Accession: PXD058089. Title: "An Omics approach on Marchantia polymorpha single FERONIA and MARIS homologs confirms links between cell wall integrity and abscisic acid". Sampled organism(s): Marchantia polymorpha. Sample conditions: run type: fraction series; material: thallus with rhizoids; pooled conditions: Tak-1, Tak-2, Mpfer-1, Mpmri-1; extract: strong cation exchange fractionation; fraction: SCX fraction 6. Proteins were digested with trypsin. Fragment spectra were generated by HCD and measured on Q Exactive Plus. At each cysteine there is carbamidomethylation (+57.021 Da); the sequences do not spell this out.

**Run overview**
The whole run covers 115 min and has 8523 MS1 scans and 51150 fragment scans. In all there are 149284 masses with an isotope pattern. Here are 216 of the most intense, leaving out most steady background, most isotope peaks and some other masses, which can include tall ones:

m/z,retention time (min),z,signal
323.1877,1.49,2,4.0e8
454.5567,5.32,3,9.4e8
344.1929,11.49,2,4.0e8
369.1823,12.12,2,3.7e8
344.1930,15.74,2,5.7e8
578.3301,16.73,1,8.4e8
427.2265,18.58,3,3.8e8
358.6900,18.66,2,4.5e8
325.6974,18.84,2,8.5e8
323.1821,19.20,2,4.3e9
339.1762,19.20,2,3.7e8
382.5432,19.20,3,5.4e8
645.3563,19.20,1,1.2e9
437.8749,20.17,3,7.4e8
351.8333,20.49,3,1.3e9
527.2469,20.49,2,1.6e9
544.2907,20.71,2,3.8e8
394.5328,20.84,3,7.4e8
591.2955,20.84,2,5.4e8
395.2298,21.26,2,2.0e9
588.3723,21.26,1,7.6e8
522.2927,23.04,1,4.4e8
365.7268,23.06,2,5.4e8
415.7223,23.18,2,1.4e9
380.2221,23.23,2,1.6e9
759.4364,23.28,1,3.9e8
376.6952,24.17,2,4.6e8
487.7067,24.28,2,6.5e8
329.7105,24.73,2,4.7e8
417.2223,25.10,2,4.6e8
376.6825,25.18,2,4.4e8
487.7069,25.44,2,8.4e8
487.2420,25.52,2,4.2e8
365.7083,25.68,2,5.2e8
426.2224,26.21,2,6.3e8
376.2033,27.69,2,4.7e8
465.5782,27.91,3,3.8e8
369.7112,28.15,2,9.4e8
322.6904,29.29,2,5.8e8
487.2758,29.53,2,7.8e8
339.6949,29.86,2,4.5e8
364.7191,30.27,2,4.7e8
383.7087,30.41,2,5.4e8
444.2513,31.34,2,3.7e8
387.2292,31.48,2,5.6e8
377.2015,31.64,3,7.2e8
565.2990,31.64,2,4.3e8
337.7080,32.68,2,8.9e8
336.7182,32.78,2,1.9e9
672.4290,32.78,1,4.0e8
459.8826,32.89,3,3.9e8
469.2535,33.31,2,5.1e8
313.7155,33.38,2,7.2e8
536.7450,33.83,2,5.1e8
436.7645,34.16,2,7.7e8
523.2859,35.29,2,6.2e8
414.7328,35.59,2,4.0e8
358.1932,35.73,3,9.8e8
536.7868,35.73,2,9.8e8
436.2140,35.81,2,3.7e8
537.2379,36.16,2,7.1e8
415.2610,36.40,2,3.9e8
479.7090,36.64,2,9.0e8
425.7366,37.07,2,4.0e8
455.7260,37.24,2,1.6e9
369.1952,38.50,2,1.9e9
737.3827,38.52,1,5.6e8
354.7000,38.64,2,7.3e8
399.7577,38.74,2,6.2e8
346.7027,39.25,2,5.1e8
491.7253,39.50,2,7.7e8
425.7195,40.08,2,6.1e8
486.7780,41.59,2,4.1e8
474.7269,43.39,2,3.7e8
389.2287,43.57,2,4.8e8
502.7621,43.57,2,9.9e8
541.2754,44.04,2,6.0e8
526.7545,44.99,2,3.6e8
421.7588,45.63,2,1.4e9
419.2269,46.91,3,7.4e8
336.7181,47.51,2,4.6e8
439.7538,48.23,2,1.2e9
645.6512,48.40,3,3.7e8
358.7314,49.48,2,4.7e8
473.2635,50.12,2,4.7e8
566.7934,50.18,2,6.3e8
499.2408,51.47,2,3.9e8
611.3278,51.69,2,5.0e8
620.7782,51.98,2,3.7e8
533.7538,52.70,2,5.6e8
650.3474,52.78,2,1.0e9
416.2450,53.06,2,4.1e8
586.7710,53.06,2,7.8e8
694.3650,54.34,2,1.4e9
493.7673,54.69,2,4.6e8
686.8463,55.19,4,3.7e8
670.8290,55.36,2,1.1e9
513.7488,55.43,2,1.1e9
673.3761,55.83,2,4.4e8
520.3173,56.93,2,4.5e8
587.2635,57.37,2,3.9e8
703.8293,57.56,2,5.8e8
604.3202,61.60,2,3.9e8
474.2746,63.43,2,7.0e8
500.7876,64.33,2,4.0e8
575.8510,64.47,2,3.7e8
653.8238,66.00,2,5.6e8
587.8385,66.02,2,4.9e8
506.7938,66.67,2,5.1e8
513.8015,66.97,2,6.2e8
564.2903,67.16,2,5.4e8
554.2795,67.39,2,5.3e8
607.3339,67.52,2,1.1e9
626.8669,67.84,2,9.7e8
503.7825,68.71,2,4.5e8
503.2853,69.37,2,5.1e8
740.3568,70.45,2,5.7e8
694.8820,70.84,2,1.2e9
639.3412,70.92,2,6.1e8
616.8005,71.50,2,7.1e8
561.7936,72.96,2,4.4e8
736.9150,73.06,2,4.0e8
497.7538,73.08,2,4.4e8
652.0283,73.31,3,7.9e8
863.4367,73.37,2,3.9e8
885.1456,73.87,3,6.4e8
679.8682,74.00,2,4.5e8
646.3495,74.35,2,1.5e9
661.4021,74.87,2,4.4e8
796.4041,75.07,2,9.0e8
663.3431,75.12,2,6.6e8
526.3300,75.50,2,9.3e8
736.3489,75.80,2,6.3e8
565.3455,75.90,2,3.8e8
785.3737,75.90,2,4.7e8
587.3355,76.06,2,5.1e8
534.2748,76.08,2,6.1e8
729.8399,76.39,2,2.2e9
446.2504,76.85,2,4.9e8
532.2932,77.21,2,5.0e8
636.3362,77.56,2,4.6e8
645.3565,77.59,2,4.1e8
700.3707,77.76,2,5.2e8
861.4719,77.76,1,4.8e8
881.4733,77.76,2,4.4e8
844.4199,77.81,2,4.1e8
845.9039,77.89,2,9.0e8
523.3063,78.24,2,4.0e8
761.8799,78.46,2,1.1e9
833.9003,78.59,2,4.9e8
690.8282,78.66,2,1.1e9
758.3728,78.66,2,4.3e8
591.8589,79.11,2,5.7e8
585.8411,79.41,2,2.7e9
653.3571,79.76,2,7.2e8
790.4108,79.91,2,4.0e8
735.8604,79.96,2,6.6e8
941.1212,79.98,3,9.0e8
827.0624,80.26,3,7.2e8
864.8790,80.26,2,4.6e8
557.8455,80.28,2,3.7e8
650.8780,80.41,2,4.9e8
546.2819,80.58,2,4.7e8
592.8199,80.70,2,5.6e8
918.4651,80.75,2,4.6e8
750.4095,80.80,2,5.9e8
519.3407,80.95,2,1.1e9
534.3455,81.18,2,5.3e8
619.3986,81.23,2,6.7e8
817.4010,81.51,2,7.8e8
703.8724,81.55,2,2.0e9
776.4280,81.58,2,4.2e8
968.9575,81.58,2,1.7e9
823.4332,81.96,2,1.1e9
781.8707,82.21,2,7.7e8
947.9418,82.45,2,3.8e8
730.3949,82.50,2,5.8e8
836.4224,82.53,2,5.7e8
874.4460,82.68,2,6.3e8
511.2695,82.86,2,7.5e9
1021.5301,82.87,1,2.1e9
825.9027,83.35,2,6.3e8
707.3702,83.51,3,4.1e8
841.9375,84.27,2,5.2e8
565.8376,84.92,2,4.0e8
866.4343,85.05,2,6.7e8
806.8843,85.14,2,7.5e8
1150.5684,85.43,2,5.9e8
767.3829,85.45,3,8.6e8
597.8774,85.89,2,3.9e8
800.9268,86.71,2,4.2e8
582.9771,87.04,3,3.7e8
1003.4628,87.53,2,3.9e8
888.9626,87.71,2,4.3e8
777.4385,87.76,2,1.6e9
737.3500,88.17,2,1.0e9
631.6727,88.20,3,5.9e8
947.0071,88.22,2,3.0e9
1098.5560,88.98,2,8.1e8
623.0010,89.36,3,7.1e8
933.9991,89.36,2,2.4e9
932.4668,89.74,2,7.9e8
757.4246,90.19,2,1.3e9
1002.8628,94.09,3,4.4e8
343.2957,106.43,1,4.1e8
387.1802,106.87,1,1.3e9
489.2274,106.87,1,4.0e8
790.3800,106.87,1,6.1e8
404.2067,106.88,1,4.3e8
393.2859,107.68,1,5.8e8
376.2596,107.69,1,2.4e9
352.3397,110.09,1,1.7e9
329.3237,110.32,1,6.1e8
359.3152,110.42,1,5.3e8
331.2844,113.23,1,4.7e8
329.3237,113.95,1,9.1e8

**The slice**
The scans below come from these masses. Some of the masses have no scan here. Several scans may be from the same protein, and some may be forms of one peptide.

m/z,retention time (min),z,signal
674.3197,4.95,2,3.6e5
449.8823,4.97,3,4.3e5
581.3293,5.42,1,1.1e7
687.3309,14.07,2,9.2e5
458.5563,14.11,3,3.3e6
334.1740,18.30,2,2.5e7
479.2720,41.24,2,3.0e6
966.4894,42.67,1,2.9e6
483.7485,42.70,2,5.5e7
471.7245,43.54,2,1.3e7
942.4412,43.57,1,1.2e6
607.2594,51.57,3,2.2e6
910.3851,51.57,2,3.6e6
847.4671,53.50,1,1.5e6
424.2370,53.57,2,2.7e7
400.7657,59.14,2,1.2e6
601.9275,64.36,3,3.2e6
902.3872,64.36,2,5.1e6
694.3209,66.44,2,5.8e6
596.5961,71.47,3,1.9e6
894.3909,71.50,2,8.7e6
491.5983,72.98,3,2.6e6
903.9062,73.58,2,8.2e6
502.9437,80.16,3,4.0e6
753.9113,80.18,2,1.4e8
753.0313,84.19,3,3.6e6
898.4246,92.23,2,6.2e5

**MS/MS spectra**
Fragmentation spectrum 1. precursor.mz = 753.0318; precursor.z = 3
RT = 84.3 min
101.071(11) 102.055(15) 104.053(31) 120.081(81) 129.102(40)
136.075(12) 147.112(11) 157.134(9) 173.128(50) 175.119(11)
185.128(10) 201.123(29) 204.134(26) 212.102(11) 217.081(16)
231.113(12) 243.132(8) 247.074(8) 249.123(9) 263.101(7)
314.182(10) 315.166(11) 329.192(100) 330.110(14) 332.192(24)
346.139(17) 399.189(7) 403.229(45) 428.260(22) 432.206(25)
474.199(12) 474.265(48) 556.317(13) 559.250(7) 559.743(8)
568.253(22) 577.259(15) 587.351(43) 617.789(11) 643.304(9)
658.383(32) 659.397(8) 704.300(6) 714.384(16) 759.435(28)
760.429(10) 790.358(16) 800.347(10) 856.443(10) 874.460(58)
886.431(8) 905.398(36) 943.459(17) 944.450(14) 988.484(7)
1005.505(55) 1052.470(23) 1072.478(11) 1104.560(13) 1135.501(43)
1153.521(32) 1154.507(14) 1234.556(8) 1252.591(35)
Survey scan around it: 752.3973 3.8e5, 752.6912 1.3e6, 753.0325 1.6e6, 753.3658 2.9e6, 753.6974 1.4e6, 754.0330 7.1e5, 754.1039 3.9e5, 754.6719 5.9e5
Interpreted peaks: 147.112: y1 +K | 204.134: y2 +G | 332.192: y3 +Q | 403.229: y4 +A | 474.265: y5 +A | 587.351: y6 +L | 658.383: y7 +A | 759.435: y8 +T | 874.460: y9 +D | 1005.505: y10 +M | 1104.560: y11 +V | 432.206: b4 | 643.304: b6 +PN | 905.398: b8 +FD | 1052.470: b9 +F | 1153.521: b10 +T | 577.259: b10 2+ | 1252.591: b11 +V | 800.347: b14 2+ +MDT | 129.102: y1-H2O | 314.182: y3-H2O | 315.166: y3-NH3 | 856.443: y9-H2O | 988.484: y10-NH3 | 1135.501: b10-H2O | 568.253: b10-H2O 2+ | 1234.556: b11-H2O | 617.789: b11-H2O 2+ | 157.134: AL-CO internal | 173.128: TV-CO internal | 185.128: AL internal | 201.123: TV internal | 212.102: PN internal | 217.081: TD internal | 231.113: FT-H2O internal | 247.074: MD internal | 249.123: FT internal | 263.101: FD internal | 346.139: VMD internal | 474.199: DPNF internal | 101.071: immonium Q | 104.053: immonium M | 120.081: immonium F
Top hit: KSTDPNFDFTVMDTALAAQGK
P(correct): 99%
Could also be: none
From: glutathione transferase (AXG93_1953s1430, A0A176VRZ6)

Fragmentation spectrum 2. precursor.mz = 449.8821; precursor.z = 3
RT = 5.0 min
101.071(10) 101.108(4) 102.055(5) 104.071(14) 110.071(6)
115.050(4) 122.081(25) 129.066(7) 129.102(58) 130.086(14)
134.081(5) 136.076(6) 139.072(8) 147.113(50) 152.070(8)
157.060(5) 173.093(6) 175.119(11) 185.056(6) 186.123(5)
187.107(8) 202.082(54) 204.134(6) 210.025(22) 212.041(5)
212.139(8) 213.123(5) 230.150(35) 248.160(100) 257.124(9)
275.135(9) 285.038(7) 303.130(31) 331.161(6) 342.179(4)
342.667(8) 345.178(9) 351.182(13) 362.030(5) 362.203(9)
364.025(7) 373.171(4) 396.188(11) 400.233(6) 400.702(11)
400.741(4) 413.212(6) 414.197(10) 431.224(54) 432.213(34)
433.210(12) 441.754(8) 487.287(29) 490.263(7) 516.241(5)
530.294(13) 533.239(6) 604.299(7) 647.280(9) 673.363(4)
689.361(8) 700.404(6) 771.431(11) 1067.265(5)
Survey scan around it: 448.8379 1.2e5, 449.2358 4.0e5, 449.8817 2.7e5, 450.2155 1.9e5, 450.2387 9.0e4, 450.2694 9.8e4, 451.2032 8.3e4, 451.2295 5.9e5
Interpreted peaks: 147.113: y1 +K | 204.134: y2 +G | 490.263: y5 +SAQ | 604.299: y6 +N | 351.182: y7 2+ +P | 533.239: b5 | 647.280: b6 +N | 129.102: y1-H2O | 130.086: y1-NH3 | 186.123: y2-H2O | 187.107: y2-NH3 | 342.179: y7-H2O 2+ | 342.667: y7-NH3 2+ | 212.139: b2-CH4SO | 101.108: a1 | 101.071: immonium Q | 102.055: immonium E
Top hit: KM(+15.99)EGANPNSAQGK
P(correct): 90%
Could also be: none
From: DNA-directed RNA polymerase I subunit rpa49 (AXG93_4685s1030, A0A176WK72)

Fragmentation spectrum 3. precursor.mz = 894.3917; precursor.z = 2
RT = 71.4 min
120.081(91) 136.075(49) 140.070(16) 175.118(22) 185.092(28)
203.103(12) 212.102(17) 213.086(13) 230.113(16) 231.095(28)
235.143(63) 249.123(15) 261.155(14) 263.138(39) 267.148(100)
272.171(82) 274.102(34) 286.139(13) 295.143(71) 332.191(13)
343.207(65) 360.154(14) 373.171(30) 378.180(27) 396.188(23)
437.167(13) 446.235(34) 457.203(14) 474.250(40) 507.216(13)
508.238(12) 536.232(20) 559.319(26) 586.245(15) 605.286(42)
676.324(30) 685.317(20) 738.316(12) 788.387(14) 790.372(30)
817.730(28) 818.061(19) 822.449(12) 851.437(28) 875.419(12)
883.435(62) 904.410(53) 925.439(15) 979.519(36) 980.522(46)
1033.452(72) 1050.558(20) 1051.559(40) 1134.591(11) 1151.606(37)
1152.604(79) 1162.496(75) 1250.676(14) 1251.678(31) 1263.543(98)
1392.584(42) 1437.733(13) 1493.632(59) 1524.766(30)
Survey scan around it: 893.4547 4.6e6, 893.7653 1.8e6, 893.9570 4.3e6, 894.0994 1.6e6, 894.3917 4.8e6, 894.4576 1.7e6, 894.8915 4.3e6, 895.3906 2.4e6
Interpreted peaks: 175.118: y1 +R | 272.171: y2 +P | 343.207: y3 +A | 474.250: y4 +M | 605.286: y5 +M | 676.324: y6 +A | 790.372: y7 +N | 904.410: y8 +N | 1033.452: y9 +E | 1162.496: y10 +E | 1263.543: y11 +T | 1392.584: y12 +E | 1493.632: y13 +T | 295.143: b2 +FF | 396.188: b3 +T | 738.316: y13-H2O 2+ | 378.180: b3-H2O | 267.148: a2 | 203.103: TE-CO internal | 213.086: TE-H2O internal | 231.095: TE internal | 249.123: FT internal | 120.081: immonium F
Top hit: FFTETEENNAMMAPR
P(correct): 99%
Could also be: none
From: Serine/threonine-protein phosphatase (AXG93_3218s1140, A0A176WJC1)

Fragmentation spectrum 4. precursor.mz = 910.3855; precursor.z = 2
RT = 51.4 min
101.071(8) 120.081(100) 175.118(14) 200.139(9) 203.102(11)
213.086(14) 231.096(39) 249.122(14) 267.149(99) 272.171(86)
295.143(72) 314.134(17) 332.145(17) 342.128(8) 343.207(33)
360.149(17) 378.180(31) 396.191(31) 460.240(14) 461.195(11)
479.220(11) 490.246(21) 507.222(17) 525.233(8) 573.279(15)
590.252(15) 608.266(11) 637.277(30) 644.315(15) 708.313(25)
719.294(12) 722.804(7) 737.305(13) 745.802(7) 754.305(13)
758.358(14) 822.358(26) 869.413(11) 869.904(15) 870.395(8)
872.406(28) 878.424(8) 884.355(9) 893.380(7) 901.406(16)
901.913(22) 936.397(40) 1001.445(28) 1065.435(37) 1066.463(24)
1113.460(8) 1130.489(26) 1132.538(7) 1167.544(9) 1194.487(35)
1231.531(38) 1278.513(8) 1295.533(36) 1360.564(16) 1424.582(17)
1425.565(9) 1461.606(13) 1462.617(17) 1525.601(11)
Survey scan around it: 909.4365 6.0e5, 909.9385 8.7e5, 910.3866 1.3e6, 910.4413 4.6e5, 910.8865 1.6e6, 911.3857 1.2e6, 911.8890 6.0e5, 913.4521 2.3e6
Against scan 3, the neutral mass is about 31.99 Da heavier. The peaks in common include scan 3's b2, b3, y1, y2 and y3. Moved by the same mass: scan 3's y5 to 637.277, y6 to 708.313, y7 to 822.358, y8 to 936.397, y9 to 1065.435.
Interpreted peaks: 175.118: y1 +R | 272.171: y2 +P | 343.207: y3 +A | 490.246: y4 +M(+15.99) | 637.277: y5 +M(+15.99) | 708.313: y6 +A | 822.358: y7 +N | 936.397: y8 +N | 1065.435: y9 +E | 1194.487: y10 +E | 1295.533: y11 +T | 1424.582: y12 +E | 295.143: b2 +FF | 396.191: b3 +T | 525.233: b4 +E | 573.279: y5-CH4SO | 644.315: y6-CH4SO | 758.358: y7-CH4SO | 872.406: y8-CH4SO | 1001.445: y9-CH4SO | 1130.489: y10-CH4SO | 1231.531: y11-CH4SO | 1278.513: y11-NH3 | 754.305: y13-H2O 2+ | 378.180: b3-H2O | 507.222: b4-H2O | 608.266: b5-H2O | 737.305: b6-H2O | 267.149: a2 | 203.102: TE-CO internal | 213.086: TE-H2O internal | 231.096: TE internal | 249.122: FT internal | 314.134: TET-H2O internal | 332.145: TET internal | 120.081: immonium F
Top hit: FFTETEENNAM(+15.99)M(+15.99)APR
P(correct): 99%
Could also be: none
From: Serine/threonine-protein phosphatase (AXG93_3218s1140, A0A176WJC1)

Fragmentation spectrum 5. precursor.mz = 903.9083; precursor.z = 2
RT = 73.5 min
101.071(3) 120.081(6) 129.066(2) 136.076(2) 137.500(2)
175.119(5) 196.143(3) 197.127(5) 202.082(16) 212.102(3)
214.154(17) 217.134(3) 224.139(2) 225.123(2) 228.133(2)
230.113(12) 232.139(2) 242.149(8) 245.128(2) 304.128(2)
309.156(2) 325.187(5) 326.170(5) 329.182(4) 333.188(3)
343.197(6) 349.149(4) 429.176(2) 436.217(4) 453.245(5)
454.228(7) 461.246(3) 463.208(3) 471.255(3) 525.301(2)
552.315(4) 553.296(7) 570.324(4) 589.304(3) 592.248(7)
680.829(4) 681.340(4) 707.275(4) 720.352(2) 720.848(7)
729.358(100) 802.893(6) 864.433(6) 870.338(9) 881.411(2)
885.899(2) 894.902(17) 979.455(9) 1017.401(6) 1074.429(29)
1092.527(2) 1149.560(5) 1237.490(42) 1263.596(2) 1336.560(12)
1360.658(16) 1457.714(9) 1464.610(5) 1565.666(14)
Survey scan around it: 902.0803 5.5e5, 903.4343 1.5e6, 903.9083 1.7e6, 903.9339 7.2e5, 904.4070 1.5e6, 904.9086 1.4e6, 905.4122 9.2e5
Interpreted peaks: 175.119: y1 +R | 463.208: y3 +CQ | 592.248: y4 +E | 707.275: y5 +D | 870.338: y6 +Y | 1017.401: y7 +F | 1074.429: y8 +G | 1237.490: y9 +Y | 1336.560: y10 +V | 1464.610: y11 +Q | 1565.666: y12 +T | 242.149: b2 +QI | 343.197: b3 +T | 471.255: b4 +Q | 570.324: b5 +V | 224.139: b2-H2O | 225.123: b2-NH3 | 325.187: b3-H2O | 326.170: b3-NH3 | 453.245: b4-H2O | 454.228: b4-NH3 | 552.315: b5-H2O | 553.296: b5-NH3 | 101.071: a1 | 214.154: a2 | 894.902: parent-H2O 2+ | 212.102: TQ-H2O internal | 228.133: QV internal | 230.113: TQ internal | 329.182: TQV internal | 120.081: immonium F | 136.076: immonium Y
Top hit: QITQVYGFYDECQR
P(correct): 99%
Could also be: none
From: Serine/threonine-protein phosphatase (AXG93_3218s1140, A0A176WJC1)
Likely co-fragmented peptide: SNFPPNGIDFQQGATGR, 2+, precursor 903.43. Ions: 202.082: b2 | 232.139: y2 | 333.188: y3 | 349.149: b3 | 461.246: y5 | 589.304: y6 | 864.433: y8 | 979.455: y9 | 1149.560: y11 | 1263.596: y12 | 1360.658: y13 | 1457.714: y14

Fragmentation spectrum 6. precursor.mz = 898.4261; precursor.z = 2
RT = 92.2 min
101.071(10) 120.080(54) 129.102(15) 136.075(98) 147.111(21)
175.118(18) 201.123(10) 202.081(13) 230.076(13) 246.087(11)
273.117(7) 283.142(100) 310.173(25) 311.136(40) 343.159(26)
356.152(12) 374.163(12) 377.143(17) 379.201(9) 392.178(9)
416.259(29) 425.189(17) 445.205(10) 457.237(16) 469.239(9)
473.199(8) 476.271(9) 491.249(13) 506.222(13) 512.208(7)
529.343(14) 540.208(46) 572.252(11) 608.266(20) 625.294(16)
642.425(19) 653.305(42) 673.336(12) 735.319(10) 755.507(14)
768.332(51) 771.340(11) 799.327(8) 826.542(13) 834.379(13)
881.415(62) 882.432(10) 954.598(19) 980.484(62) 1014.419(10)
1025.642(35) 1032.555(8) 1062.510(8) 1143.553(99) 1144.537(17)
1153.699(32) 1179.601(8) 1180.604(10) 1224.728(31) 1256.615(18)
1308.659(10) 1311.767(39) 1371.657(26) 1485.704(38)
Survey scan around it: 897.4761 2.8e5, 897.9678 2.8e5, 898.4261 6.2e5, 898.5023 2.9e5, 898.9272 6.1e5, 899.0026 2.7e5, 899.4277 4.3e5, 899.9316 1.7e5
Interpreted peaks: 147.111: y1 +K | 310.173: y2 +Y | 768.332: y6 | 881.415: y7 +L | 980.484: y8 +V | 1485.704: y12 | 311.136: b2 +YF | 425.189: b3 +N | 540.208: b4 +D | 653.305: b5 +L | 1143.553: b9 | 1256.615: b10 +L | 1371.657: b11 +D | 129.102: y1-H2O | 799.327: b6-NH3 | 283.142: a2 | 512.208: a4 | 625.294: a5 | 202.081: ND-CO internal | 230.076: ND internal | 343.159: NDL internal | 377.143: FND internal | 392.178: DLY internal | 491.249: DLYV internal | 506.222: NDLY internal | 120.080: immonium F | 136.075: immonium Y
Top hit: YFNDLYVLDLDDYK
P(correct): 99%
Could also be: none
From: DUF4110 domain-containing protein (Mp_1g22040, A0AAF6ASZ0)
Likely co-fragmented peptide: AEGGGLSAQAQAILLGIAR, 2+, precursor 898.51. Ions: 175.118: y1 | 416.259: y4 | 529.343: y5 | 642.425: y6 | 755.507: y7 | 826.542: y8 | 1025.642: y10 | 1153.699: y11 | 1311.767: y13

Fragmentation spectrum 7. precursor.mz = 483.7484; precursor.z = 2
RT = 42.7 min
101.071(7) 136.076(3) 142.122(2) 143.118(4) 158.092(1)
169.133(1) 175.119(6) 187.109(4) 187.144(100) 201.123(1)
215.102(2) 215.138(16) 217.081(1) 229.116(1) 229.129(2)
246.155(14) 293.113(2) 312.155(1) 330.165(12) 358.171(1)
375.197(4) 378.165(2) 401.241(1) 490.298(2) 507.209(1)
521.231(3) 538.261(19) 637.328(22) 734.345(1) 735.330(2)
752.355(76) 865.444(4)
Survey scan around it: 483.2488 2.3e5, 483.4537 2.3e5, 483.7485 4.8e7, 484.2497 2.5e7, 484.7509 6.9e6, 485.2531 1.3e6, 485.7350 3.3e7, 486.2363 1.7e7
Interpreted peaks: 175.119: y1 +R | 246.155: y2 +A | 375.197: y3 +E | 538.261: y4 +Y | 637.328: y5 +V | 752.355: y6 +D | 865.444: y7 +L | 215.138: b2 +TL | 330.165: b3 +D | 158.092: y1-NH3 | 229.129: y2-NH3 | 358.171: y3-NH3 | 521.231: y4-NH3 | 734.345: y6-H2O | 735.330: y6-NH3 | 312.155: b3-H2O | 187.144: a2 | 187.109: DV-CO internal | 201.123: LD-CO internal | 215.102: DV internal | 229.116: LD internal | 293.113: YE internal | 378.165: DVY internal | 507.209: DVYE internal | 136.076: immonium Y
Top hit: TLDVYEAR
P(correct): 99%
Could also be: none
From: glutathione transferase (AXG93_1953s1430, A0A176VRZ6)

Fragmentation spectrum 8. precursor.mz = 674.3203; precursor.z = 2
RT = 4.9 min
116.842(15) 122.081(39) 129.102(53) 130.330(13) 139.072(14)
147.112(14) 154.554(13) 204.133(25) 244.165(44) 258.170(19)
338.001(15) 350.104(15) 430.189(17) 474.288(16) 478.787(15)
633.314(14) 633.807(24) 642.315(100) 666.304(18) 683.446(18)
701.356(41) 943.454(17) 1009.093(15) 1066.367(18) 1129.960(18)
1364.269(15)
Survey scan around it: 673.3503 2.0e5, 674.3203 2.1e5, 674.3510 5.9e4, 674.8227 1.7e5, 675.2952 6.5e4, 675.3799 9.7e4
Interpreted peaks: 147.112: y1 +K | 204.133: y2 +G | 701.356: y7 | 943.454: y10 +GAN | 129.102: y1-H2O
Top hit: KM(+15.99)EGANPNSAQGK
P(correct): 90%
Could also be: none
From: DNA-directed RNA polymerase I subunit rpa49 (AXG93_4685s1030, A0A176WK72)

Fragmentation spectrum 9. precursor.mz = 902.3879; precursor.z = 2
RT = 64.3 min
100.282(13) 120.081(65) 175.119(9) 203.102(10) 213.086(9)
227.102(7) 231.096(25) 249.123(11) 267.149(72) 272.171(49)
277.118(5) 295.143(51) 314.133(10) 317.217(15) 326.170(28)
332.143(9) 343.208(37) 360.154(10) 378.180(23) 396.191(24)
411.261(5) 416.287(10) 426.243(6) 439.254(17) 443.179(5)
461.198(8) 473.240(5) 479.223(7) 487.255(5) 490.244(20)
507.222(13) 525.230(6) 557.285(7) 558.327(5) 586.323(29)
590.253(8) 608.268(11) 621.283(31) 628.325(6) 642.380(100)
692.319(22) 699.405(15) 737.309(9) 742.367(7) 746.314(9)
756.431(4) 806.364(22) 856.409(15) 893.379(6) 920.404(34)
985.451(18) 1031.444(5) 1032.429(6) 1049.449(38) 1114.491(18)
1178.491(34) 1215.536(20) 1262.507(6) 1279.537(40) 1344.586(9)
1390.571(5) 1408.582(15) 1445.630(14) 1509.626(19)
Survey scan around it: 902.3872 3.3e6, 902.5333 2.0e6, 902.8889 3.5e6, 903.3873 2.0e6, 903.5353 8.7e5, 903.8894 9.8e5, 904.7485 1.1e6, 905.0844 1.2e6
Against scan 4, the neutral mass is about 16.00 Da lighter. Shared peaks include scan 4's b2, b3, b4, y1, y2, y3 and y4. Moved by the same mass: that scan's y5 to 621.283, y6 to 692.319, y7 to 806.364, y8 to 920.404, y9 to 1049.449.
Interpreted peaks: 175.119: y1 +R | 272.171: y2 +P | 343.208: y3 +A | 490.244: y4 +M(+15.99) | 621.283: y5 +M | 692.319: y6 +A | 806.364: y7 +N | 920.404: y8 +N | 1049.449: y9 +E | 1178.491: y10 +E | 1279.537: y11 +T | 1408.582: y12 +E | 1509.626: y13 +T | 295.143: b2 +FF | 396.191: b3 +T | 525.230: b4 +E | 426.243: y4-CH4SO | 557.285: y5-CH4SO | 628.325: y6-CH4SO | 742.367: y7-CH4SO | 856.409: y8-CH4SO | 985.451: y9-CH4SO | 1031.444: y9-H2O | 1032.429: y9-NH3 | 1114.491: y10-CH4SO | 1215.536: y11-CH4SO | 1262.507: y11-NH3 | 1344.586: y12-CH4SO | 1390.571: y12-H2O | 1445.630: y13-CH4SO | 746.314: y13-H2O 2+ | 378.180: b3-H2O | 507.222: b4-H2O | 608.268: b5-H2O | 737.309: b6-H2O | 267.149: a2 | 893.379: parent-H2O 2+ | 203.102: TE-CO internal | 213.086: TE-H2O internal | 231.096: TE internal | 249.123: FT internal | 314.133: TET-H2O internal | 332.143: TET internal | 120.081: immonium F
Top hit: FFTETEENNAMM(+15.99)APR
P(correct): 95%
Could also be: none
From: Serine/threonine-protein phosphatase (AXG93_3218s1140, A0A176WJC1)

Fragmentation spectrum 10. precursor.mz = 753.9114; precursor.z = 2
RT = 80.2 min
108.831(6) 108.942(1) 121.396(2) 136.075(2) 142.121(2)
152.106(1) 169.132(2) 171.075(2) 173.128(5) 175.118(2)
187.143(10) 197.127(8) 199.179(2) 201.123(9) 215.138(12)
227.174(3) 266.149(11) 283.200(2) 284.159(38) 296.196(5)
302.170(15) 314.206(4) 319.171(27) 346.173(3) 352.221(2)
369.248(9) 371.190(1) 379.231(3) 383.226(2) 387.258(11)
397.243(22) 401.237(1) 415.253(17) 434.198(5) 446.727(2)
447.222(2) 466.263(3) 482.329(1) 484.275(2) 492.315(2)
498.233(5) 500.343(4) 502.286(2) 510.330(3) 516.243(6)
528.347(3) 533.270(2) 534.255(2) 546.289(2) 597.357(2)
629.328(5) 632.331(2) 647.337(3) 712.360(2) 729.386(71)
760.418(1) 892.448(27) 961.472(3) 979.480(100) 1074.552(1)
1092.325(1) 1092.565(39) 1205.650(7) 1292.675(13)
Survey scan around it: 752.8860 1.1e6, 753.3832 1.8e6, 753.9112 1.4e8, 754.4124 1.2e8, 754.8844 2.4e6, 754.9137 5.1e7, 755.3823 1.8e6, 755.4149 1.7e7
Interpreted peaks: 175.118: y1 +R | 319.171: y3 +GS | 434.198: y4 +D | 533.270: y5 +V | 632.331: y6 +V | 729.386: y7 +P | 892.448: y8 +Y | 446.727: y8 2+ | 979.480: y9 +S | 1092.565: y10 +I | 1205.650: y11 +L | 1292.675: y12 +S | 215.138: b2 +LT | 302.170: b3 +S | 415.253: b4 +L | 516.243: y5-NH3 | 712.360: y7-NH3 | 961.472: y9-H2O | 1074.552: y10-H2O | 197.127: b2-H2O | 284.159: b3-H2O | 397.243: b4-H2O | 510.330: b5-H2O | 597.357: b6-H2O | 760.418: b7-H2O | 187.143: a2 | 387.258: a4 | 173.128: SL-CO internal | 199.179: LI-CO internal | 201.123: SL internal | 227.174: LI internal | 296.196: PVV internal | 314.206: SLI internal | 371.190: VVDG internal | 401.237: SLIS internal | 447.222: SYPV internal | 136.075: immonium Y
Top hit: LTSLISYPVVDGSR
P(correct): 99%
Could also be: none
From: Peptidase A1 domain-containing protein (AXG93_1962s1490, A0A176WG21)

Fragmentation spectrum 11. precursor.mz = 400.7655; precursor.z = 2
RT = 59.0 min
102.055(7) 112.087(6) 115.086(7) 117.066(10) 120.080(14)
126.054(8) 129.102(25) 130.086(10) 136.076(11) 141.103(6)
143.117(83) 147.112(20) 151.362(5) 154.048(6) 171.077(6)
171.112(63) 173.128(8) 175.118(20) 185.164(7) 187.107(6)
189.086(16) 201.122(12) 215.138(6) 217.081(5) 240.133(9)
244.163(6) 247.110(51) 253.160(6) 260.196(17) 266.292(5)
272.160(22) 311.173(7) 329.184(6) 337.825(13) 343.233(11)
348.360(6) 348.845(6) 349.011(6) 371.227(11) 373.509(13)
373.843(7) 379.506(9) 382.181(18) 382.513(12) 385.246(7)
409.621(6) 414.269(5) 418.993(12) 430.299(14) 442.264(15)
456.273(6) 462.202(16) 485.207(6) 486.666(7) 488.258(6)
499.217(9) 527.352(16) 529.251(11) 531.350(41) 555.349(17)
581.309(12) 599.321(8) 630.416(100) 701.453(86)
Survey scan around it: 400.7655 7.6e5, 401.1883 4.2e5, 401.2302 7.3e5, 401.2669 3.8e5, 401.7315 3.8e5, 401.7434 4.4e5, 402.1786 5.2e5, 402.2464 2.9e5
Interpreted peaks: 147.112: y1 +K | 260.196: y2 +L | 430.299: y4 +GL | 531.350: y5 +T | 630.416: y6 +V | 701.453: y7 +A | 171.112: b2 +VA | 371.227: b4 +VT | 129.102: y1-H2O | 130.086: y1-NH3 | 143.117: a2 | 343.233: a4 | 173.128: VT-CO internal | 201.122: VT internal | 272.160: AVT internal | 385.246: TGLL internal
Top hit: VAVTGLLK
P(correct): 99%
Could also be: none
From: COMM domain-containing protein (Mp_1g09170, A0AAF6AN67)

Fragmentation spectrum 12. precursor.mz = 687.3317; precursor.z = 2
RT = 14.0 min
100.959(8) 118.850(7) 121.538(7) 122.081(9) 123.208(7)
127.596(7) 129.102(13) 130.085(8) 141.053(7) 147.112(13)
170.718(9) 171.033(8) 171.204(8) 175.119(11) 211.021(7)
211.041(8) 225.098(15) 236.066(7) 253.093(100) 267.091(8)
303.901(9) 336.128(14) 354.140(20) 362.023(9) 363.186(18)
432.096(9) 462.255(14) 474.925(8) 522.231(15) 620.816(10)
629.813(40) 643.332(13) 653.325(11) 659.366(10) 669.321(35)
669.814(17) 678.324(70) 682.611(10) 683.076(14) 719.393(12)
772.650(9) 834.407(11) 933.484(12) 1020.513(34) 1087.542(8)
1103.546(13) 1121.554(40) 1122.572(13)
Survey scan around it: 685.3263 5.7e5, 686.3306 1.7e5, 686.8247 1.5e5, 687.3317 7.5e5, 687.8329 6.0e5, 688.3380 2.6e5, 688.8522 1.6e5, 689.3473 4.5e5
Interpreted peaks: 147.112: y1 +K | 363.186: y3 +SE | 462.255: y4 +V | 719.393: y6 +KE | 834.407: y7 +D | 933.484: y8 +V | 1020.513: y9 +S | 1121.554: y10 +T | 629.813: y11 2+ +H | 253.093: b2 +DH | 354.140: b3 +T | 129.102: y1-H2O | 130.085: y1-NH3 | 1103.546: y10-H2O | 620.816: y11-H2O 2+ | 336.128: b3-H2O | 522.231: b5-H2O | 225.098: a2 | 678.324: parent-H2O 2+
Top hit: DHTSVDKEVSEK
P(correct): 99%
Could also be: none
From: DUF4110 domain-containing protein (Mp_1g22040, A0AAF6ASZ0)

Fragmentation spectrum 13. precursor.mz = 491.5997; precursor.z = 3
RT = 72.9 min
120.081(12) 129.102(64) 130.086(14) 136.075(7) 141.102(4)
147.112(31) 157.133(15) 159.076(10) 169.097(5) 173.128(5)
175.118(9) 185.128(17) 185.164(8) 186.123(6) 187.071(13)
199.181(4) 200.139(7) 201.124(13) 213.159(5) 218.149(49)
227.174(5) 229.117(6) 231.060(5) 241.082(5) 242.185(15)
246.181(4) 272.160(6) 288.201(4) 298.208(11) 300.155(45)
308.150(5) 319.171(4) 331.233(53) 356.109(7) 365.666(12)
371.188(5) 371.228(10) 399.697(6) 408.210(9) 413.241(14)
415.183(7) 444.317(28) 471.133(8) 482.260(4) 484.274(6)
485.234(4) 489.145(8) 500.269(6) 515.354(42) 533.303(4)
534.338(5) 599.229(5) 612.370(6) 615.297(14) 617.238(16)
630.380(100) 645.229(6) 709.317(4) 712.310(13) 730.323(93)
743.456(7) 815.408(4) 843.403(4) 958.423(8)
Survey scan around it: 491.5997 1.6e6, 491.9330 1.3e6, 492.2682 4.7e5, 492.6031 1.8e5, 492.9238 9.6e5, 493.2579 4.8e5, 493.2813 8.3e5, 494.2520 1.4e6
Interpreted peaks: 147.112: y1 +K | 218.149: y2 +A | 331.233: y3 +L | 444.317: y4 +I | 515.354: y5 +A | 630.380: y6 +D | 242.185: b2 +LK | 371.228: b3 +E | 500.269: b4 +E | 615.297: b5 +D | 308.150: b5 2+ | 730.323: b6 +D | 365.666: b6 2+ | 843.403: b7 +I | 129.102: y1-H2O | 130.086: y1-NH3 | 200.139: y2-H2O | 201.124: y2-NH3 | 612.370: y6-H2O | 482.260: b4-H2O | 712.310: b6-H2O | 815.408: a7 | 157.133: AI-CO internal | 159.076: DA-CO internal | 185.128: AI internal | 187.071: DA internal | 199.181: IL-CO internal | 227.174: IL internal | 229.117: DI internal | 231.060: DD internal | 300.155: IDA internal | 413.241: IDAI internal | 415.183: DIDA internal | 489.145: EEDD internal
Top hit: LKEEDDIDAILAK
P(correct): 99%
Could also be: none
From: DUF4110 domain-containing protein (Mp_1g22040, A0AAF6ASZ0)

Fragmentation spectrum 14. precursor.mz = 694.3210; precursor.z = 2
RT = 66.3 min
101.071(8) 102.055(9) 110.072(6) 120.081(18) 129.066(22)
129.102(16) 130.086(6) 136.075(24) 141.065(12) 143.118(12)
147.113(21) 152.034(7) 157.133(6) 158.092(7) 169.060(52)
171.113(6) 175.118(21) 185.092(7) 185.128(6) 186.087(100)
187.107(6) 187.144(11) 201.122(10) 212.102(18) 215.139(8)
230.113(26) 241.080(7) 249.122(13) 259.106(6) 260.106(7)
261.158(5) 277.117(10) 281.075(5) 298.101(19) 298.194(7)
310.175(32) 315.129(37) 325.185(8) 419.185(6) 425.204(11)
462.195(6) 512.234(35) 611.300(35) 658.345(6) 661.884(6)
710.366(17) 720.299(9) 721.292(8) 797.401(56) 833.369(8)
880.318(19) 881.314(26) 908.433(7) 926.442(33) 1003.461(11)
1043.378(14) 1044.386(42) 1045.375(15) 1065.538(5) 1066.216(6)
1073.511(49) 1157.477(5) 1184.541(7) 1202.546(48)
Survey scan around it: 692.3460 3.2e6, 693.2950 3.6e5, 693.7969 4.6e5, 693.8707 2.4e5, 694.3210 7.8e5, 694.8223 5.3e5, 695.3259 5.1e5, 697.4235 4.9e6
Interpreted peaks: 147.113: y1 +K | 310.175: y2 +Y | 425.204: y3 +D | 512.234: y4 +S | 611.300: y5 +V | 710.366: y6 +V | 797.401: y7 +S | 926.442: y8 +E | 1073.511: y9 +F | 1202.546: y10 +E | 186.087: b2 +GQ | 315.129: b3 +E | 462.195: b4 +F | 129.102: y1-H2O | 130.086: y1-NH3 | 908.433: y8-H2O | 1184.541: y10-H2O | 169.060: b2-NH3 | 298.101: b3-NH3 | 158.092: a2 | 187.107: SV internal | 249.122: EF-CO internal | 259.106: EF-H2O internal | 277.117: EF internal | 101.071: immonium Q | 102.055: immonium E | 120.081: immonium F | 136.075: immonium Y
Top hit: GQEFESVVSDYK
P(correct): 99%
Could also be: none
From: glutathione transferase (AXG93_1953s1430, A0A176VRZ6)

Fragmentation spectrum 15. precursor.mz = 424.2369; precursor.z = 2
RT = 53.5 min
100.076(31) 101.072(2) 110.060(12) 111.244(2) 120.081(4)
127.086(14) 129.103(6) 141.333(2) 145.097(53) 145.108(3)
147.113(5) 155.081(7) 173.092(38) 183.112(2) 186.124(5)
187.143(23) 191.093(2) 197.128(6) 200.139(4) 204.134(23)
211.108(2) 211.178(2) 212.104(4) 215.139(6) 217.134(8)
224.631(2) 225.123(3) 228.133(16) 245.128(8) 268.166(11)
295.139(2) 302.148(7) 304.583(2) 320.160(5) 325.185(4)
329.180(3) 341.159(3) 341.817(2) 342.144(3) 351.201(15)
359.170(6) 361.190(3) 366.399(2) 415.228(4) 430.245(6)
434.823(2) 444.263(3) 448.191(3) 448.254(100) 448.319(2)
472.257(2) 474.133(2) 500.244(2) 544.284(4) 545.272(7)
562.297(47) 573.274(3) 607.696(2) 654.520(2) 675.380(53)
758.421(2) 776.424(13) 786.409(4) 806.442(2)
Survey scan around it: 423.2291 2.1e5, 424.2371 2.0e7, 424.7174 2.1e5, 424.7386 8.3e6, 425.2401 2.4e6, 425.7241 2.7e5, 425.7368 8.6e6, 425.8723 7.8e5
Interpreted peaks: 147.113: y1 +K | 204.134: y2 +G | 351.201: y3 +F | 448.254: y4 +P | 224.631: y4 2+ | 562.297: y5 +N | 675.380: y6 +L | 776.424: y7 +T | 173.092: b2 +AT | 129.103: y1-H2O | 186.124: y2-H2O | 430.245: y4-H2O | 545.272: y5-NH3 | 758.421: y7-H2O | 155.081: b2-H2O | 268.166: b3-H2O | 145.097: a2 | 415.228: parent-H2O 2+ | 187.143: TL-CO internal | 197.128: TL-H2O internal | 200.139: LN-CO internal | 212.104: NP internal | 215.139: TL internal | 217.134: PF-CO internal | 228.133: LN internal | 245.128: PF internal | 302.148: PFG internal | 325.185: LNP internal | 329.180: TLN internal | 359.170: NPF internal | 472.257: LNPF internal | 120.081: immonium F
Top hit: ATLNPFGK
P(correct): 99%
Could also be: none
From: glutathione transferase (AXG93_1953s1430, A0A176VRZ6)

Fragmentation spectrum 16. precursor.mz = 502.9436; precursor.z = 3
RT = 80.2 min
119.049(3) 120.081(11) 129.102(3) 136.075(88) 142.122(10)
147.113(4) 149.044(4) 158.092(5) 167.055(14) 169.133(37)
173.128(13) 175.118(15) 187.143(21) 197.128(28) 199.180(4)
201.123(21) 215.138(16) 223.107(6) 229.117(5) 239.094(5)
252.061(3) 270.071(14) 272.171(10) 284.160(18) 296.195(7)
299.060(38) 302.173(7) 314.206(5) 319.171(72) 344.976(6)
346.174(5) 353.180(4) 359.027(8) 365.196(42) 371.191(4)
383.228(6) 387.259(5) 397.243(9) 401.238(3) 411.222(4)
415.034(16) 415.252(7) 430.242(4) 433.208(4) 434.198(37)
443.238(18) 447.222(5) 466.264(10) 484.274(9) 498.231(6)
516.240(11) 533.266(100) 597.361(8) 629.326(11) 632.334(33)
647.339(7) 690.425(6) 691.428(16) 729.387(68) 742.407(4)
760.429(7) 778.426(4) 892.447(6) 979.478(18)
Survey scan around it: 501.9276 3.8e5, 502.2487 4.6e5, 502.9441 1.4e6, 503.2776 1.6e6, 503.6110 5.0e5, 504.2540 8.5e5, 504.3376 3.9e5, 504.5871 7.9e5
The same neutral mass as scan 10, in a different charge state and at about the same time. The peaks in common include that scan's y1, y3, y4, y5, y6, y7, y8 and y9.
Interpreted peaks: 175.118: y1 +R | 319.171: y3 +GS | 434.198: y4 +D | 533.266: y5 +V | 632.334: y6 +V | 729.387: y7 +P | 365.196: y7 2+ | 892.447: y8 +Y | 979.478: y9 +S | 215.138: b2 +LT | 302.173: b3 +S | 415.252: b4 +L | 778.426: b7 +ISY | 158.092: y1-NH3 | 516.240: y5-NH3 | 197.128: b2-H2O | 284.160: b3-H2O | 397.243: b4-H2O | 597.361: b6-H2O | 760.429: b7-H2O | 187.143: a2 | 387.259: a4 | 173.128: SL-CO internal | 201.123: SL internal | 296.195: PVV internal | 314.206: SLI internal | 371.191: VVDG internal | 401.238: SLIS internal | 411.222: PVVD internal | 447.222: SYPV internal | 136.075: immonium Y
Top hit: LTSLISYPVVDGSR
P(correct): 99%
Could also be: none
From: Peptidase A1 domain-containing protein (AXG93_1962s1490, A0A176WG21)

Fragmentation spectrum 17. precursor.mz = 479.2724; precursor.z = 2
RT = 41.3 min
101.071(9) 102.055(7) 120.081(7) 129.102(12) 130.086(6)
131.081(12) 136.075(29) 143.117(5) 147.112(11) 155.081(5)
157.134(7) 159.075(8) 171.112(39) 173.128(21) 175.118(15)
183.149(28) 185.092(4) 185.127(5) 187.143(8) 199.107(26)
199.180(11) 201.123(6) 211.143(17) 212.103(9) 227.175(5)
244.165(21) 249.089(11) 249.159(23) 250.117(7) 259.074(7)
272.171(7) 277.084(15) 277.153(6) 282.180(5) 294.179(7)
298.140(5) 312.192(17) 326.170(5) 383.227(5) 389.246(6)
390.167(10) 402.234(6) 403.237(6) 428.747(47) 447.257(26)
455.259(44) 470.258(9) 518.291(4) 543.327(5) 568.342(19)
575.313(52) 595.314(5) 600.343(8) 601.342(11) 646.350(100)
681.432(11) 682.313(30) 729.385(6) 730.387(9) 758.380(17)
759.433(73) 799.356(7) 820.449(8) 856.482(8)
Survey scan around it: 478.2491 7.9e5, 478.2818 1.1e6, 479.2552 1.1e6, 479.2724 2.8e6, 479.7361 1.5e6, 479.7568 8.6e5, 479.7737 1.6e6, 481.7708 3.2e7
Interpreted peaks: 175.118: y1 +R | 389.246: y3 +TL | 518.291: y4 +E | 575.313: y5 +G | 646.350: y6 +A | 759.433: y7 +L | 856.482: y8 +P | 428.747: y8 2+ | 199.107: b2 +TP | 312.192: b3 +L | 383.227: b4 +A | 294.179: b3-H2O | 171.112: a2 | 157.134: LA-CO internal | 183.149: PL-CO internal | 185.127: LA internal | 211.143: PL internal | 282.180: PLA internal | 102.055: immonium E
Top hit: TPLAGETLR
P(correct): 99%
Could also be: none
From: DUF4110 domain-containing protein (Mp_1g22040, A0AAF6ASZ0)

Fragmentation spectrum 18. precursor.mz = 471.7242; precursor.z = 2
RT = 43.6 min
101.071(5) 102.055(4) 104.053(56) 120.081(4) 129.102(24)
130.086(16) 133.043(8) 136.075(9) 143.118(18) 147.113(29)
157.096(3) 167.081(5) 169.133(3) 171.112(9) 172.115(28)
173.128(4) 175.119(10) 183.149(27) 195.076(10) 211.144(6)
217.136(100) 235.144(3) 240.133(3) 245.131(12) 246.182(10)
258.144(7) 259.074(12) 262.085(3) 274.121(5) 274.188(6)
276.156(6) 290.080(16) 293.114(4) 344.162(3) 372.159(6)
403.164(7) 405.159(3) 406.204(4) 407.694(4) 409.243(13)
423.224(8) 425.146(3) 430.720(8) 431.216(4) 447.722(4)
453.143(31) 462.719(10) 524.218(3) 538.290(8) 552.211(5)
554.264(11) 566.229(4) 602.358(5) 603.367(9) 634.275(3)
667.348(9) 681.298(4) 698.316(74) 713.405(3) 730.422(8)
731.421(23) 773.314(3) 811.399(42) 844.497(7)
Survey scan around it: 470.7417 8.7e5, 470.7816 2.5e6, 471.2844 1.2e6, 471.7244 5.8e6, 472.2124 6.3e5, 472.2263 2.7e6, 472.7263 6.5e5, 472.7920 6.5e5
Interpreted peaks: 147.113: y1 +K | 246.182: y2 +V | 409.243: y3 +Y | 538.290: y4 +E | 698.316: y5 +C | 811.399: y6 +L | 406.204: y6 2+ | 245.131: b2 +ML | 405.159: b3 +C | 129.102: y1-H2O | 130.086: y1-NH3 | 217.136: a2 | 462.719: parent-H2O 2+ | 262.085: CE-CO internal | 274.121: LC internal | 290.080: CE internal | 293.114: EY internal | 403.164: LCE internal | 453.143: CEY internal | 552.211: CEYV internal | 566.229: LCEY internal | 102.055: immonium E | 104.053: immonium M | 133.043: immonium C(cam) | 136.075: immonium Y
Top hit: MLCEYVK
P(correct): 99%
Could also be: none
From: Serine/threonine-protein phosphatase (AXG93_3218s1140, A0A176WJC1)

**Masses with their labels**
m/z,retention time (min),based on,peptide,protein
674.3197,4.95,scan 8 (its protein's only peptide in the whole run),KM(+15.99)EGANPNSAQGK,DNA-directed RNA polymerase I subunit rpa49 (A0A176WK72) (rests on one peptide)
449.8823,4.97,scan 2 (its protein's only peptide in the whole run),KM(+15.99)EGANPNSAQGK,DNA-directed RNA polymerase I subunit rpa49 (A0A176WK72) (rests on one peptide)
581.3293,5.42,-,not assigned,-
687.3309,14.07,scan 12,DHTSVDKEVSEK,DUF4110 domain-containing protein (A0AAF6ASZ0)
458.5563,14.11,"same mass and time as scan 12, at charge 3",DHTSVDKEVSEK,DUF4110 domain-containing protein (A0AAF6ASZ0)
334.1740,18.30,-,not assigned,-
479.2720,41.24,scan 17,TPLAGETLR,DUF4110 domain-containing protein (A0AAF6ASZ0)
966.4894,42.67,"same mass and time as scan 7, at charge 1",TLDVYEAR,glutathione transferase (A0A176VRZ6)
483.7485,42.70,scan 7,TLDVYEAR,glutathione transferase (A0A176VRZ6)
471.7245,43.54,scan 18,MLCEYVK,Serine/threonine-protein phosphatase (A0A176WJC1)
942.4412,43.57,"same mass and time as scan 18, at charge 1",MLCEYVK,Serine/threonine-protein phosphatase (A0A176WJC1)
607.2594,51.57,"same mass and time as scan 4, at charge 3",FFTETEENNAM(+15.99)M(+15.99)APR,Serine/threonine-protein phosphatase (A0A176WJC1)
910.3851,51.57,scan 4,FFTETEENNAM(+15.99)M(+15.99)APR,Serine/threonine-protein phosphatase (A0A176WJC1)
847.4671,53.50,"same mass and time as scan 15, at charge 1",ATLNPFGK,glutathione transferase (A0A176VRZ6)
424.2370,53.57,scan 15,ATLNPFGK,glutathione transferase (A0A176VRZ6)
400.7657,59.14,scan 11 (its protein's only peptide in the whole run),VAVTGLLK,COMM domain-containing protein (A0AAF6AN67) (rests on one peptide)
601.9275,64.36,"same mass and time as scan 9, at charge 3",FFTETEENNAMM(+15.99)APR,Serine/threonine-protein phosphatase (A0A176WJC1)
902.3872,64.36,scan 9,FFTETEENNAMM(+15.99)APR,Serine/threonine-protein phosphatase (A0A176WJC1)
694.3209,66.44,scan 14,GQEFESVVSDYK,glutathione transferase (A0A176VRZ6)
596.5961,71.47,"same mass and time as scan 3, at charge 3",FFTETEENNAMMAPR,Serine/threonine-protein phosphatase (A0A176WJC1)
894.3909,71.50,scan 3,FFTETEENNAMMAPR,Serine/threonine-protein phosphatase (A0A176WJC1)
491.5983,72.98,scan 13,LKEEDDIDAILAK,DUF4110 domain-containing protein (A0AAF6ASZ0)
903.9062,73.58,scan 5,QITQVYGFYDECQR,Serine/threonine-protein phosphatase (A0A176WJC1)
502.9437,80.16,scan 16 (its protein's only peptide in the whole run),LTSLISYPVVDGSR,Peptidase A1 domain-containing protein (A0A176WG21) (rests on one peptide)
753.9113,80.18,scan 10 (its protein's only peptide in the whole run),LTSLISYPVVDGSR,Peptidase A1 domain-containing protein (A0A176WG21) (rests on one peptide)
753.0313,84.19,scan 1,KSTDPNFDFTVMDTALAAQGK,glutathione transferase (A0A176VRZ6)
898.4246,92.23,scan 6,YFNDLYVLDLDDYK,DUF4110 domain-containing protein (A0AAF6ASZ0)

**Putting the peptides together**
- Scans 1, 7, 14 and 15: 4 peptides of glutathione transferase (AXG93_1953s1430, A0A176VRZ6). These scans cover residues 25-36, 42-49 and 117-145 of its 216 residues.
- Scans 3, 4, 5, 9 and 18: 3 peptides of Serine/threonine-protein phosphatase (AXG93_3218s1140, A0A176WJC1). These scans cover residues 23-29, 115-128 and 282-296 of its 303 residues.
- Scans 6, 12, 13 and 17: 4 peptides of DUF4110 domain-containing protein (Mp_1g22040, A0AAF6ASZ0). These scans cover residues 34-46, 207-220, 257-268 and 563-571 of its 652 residues.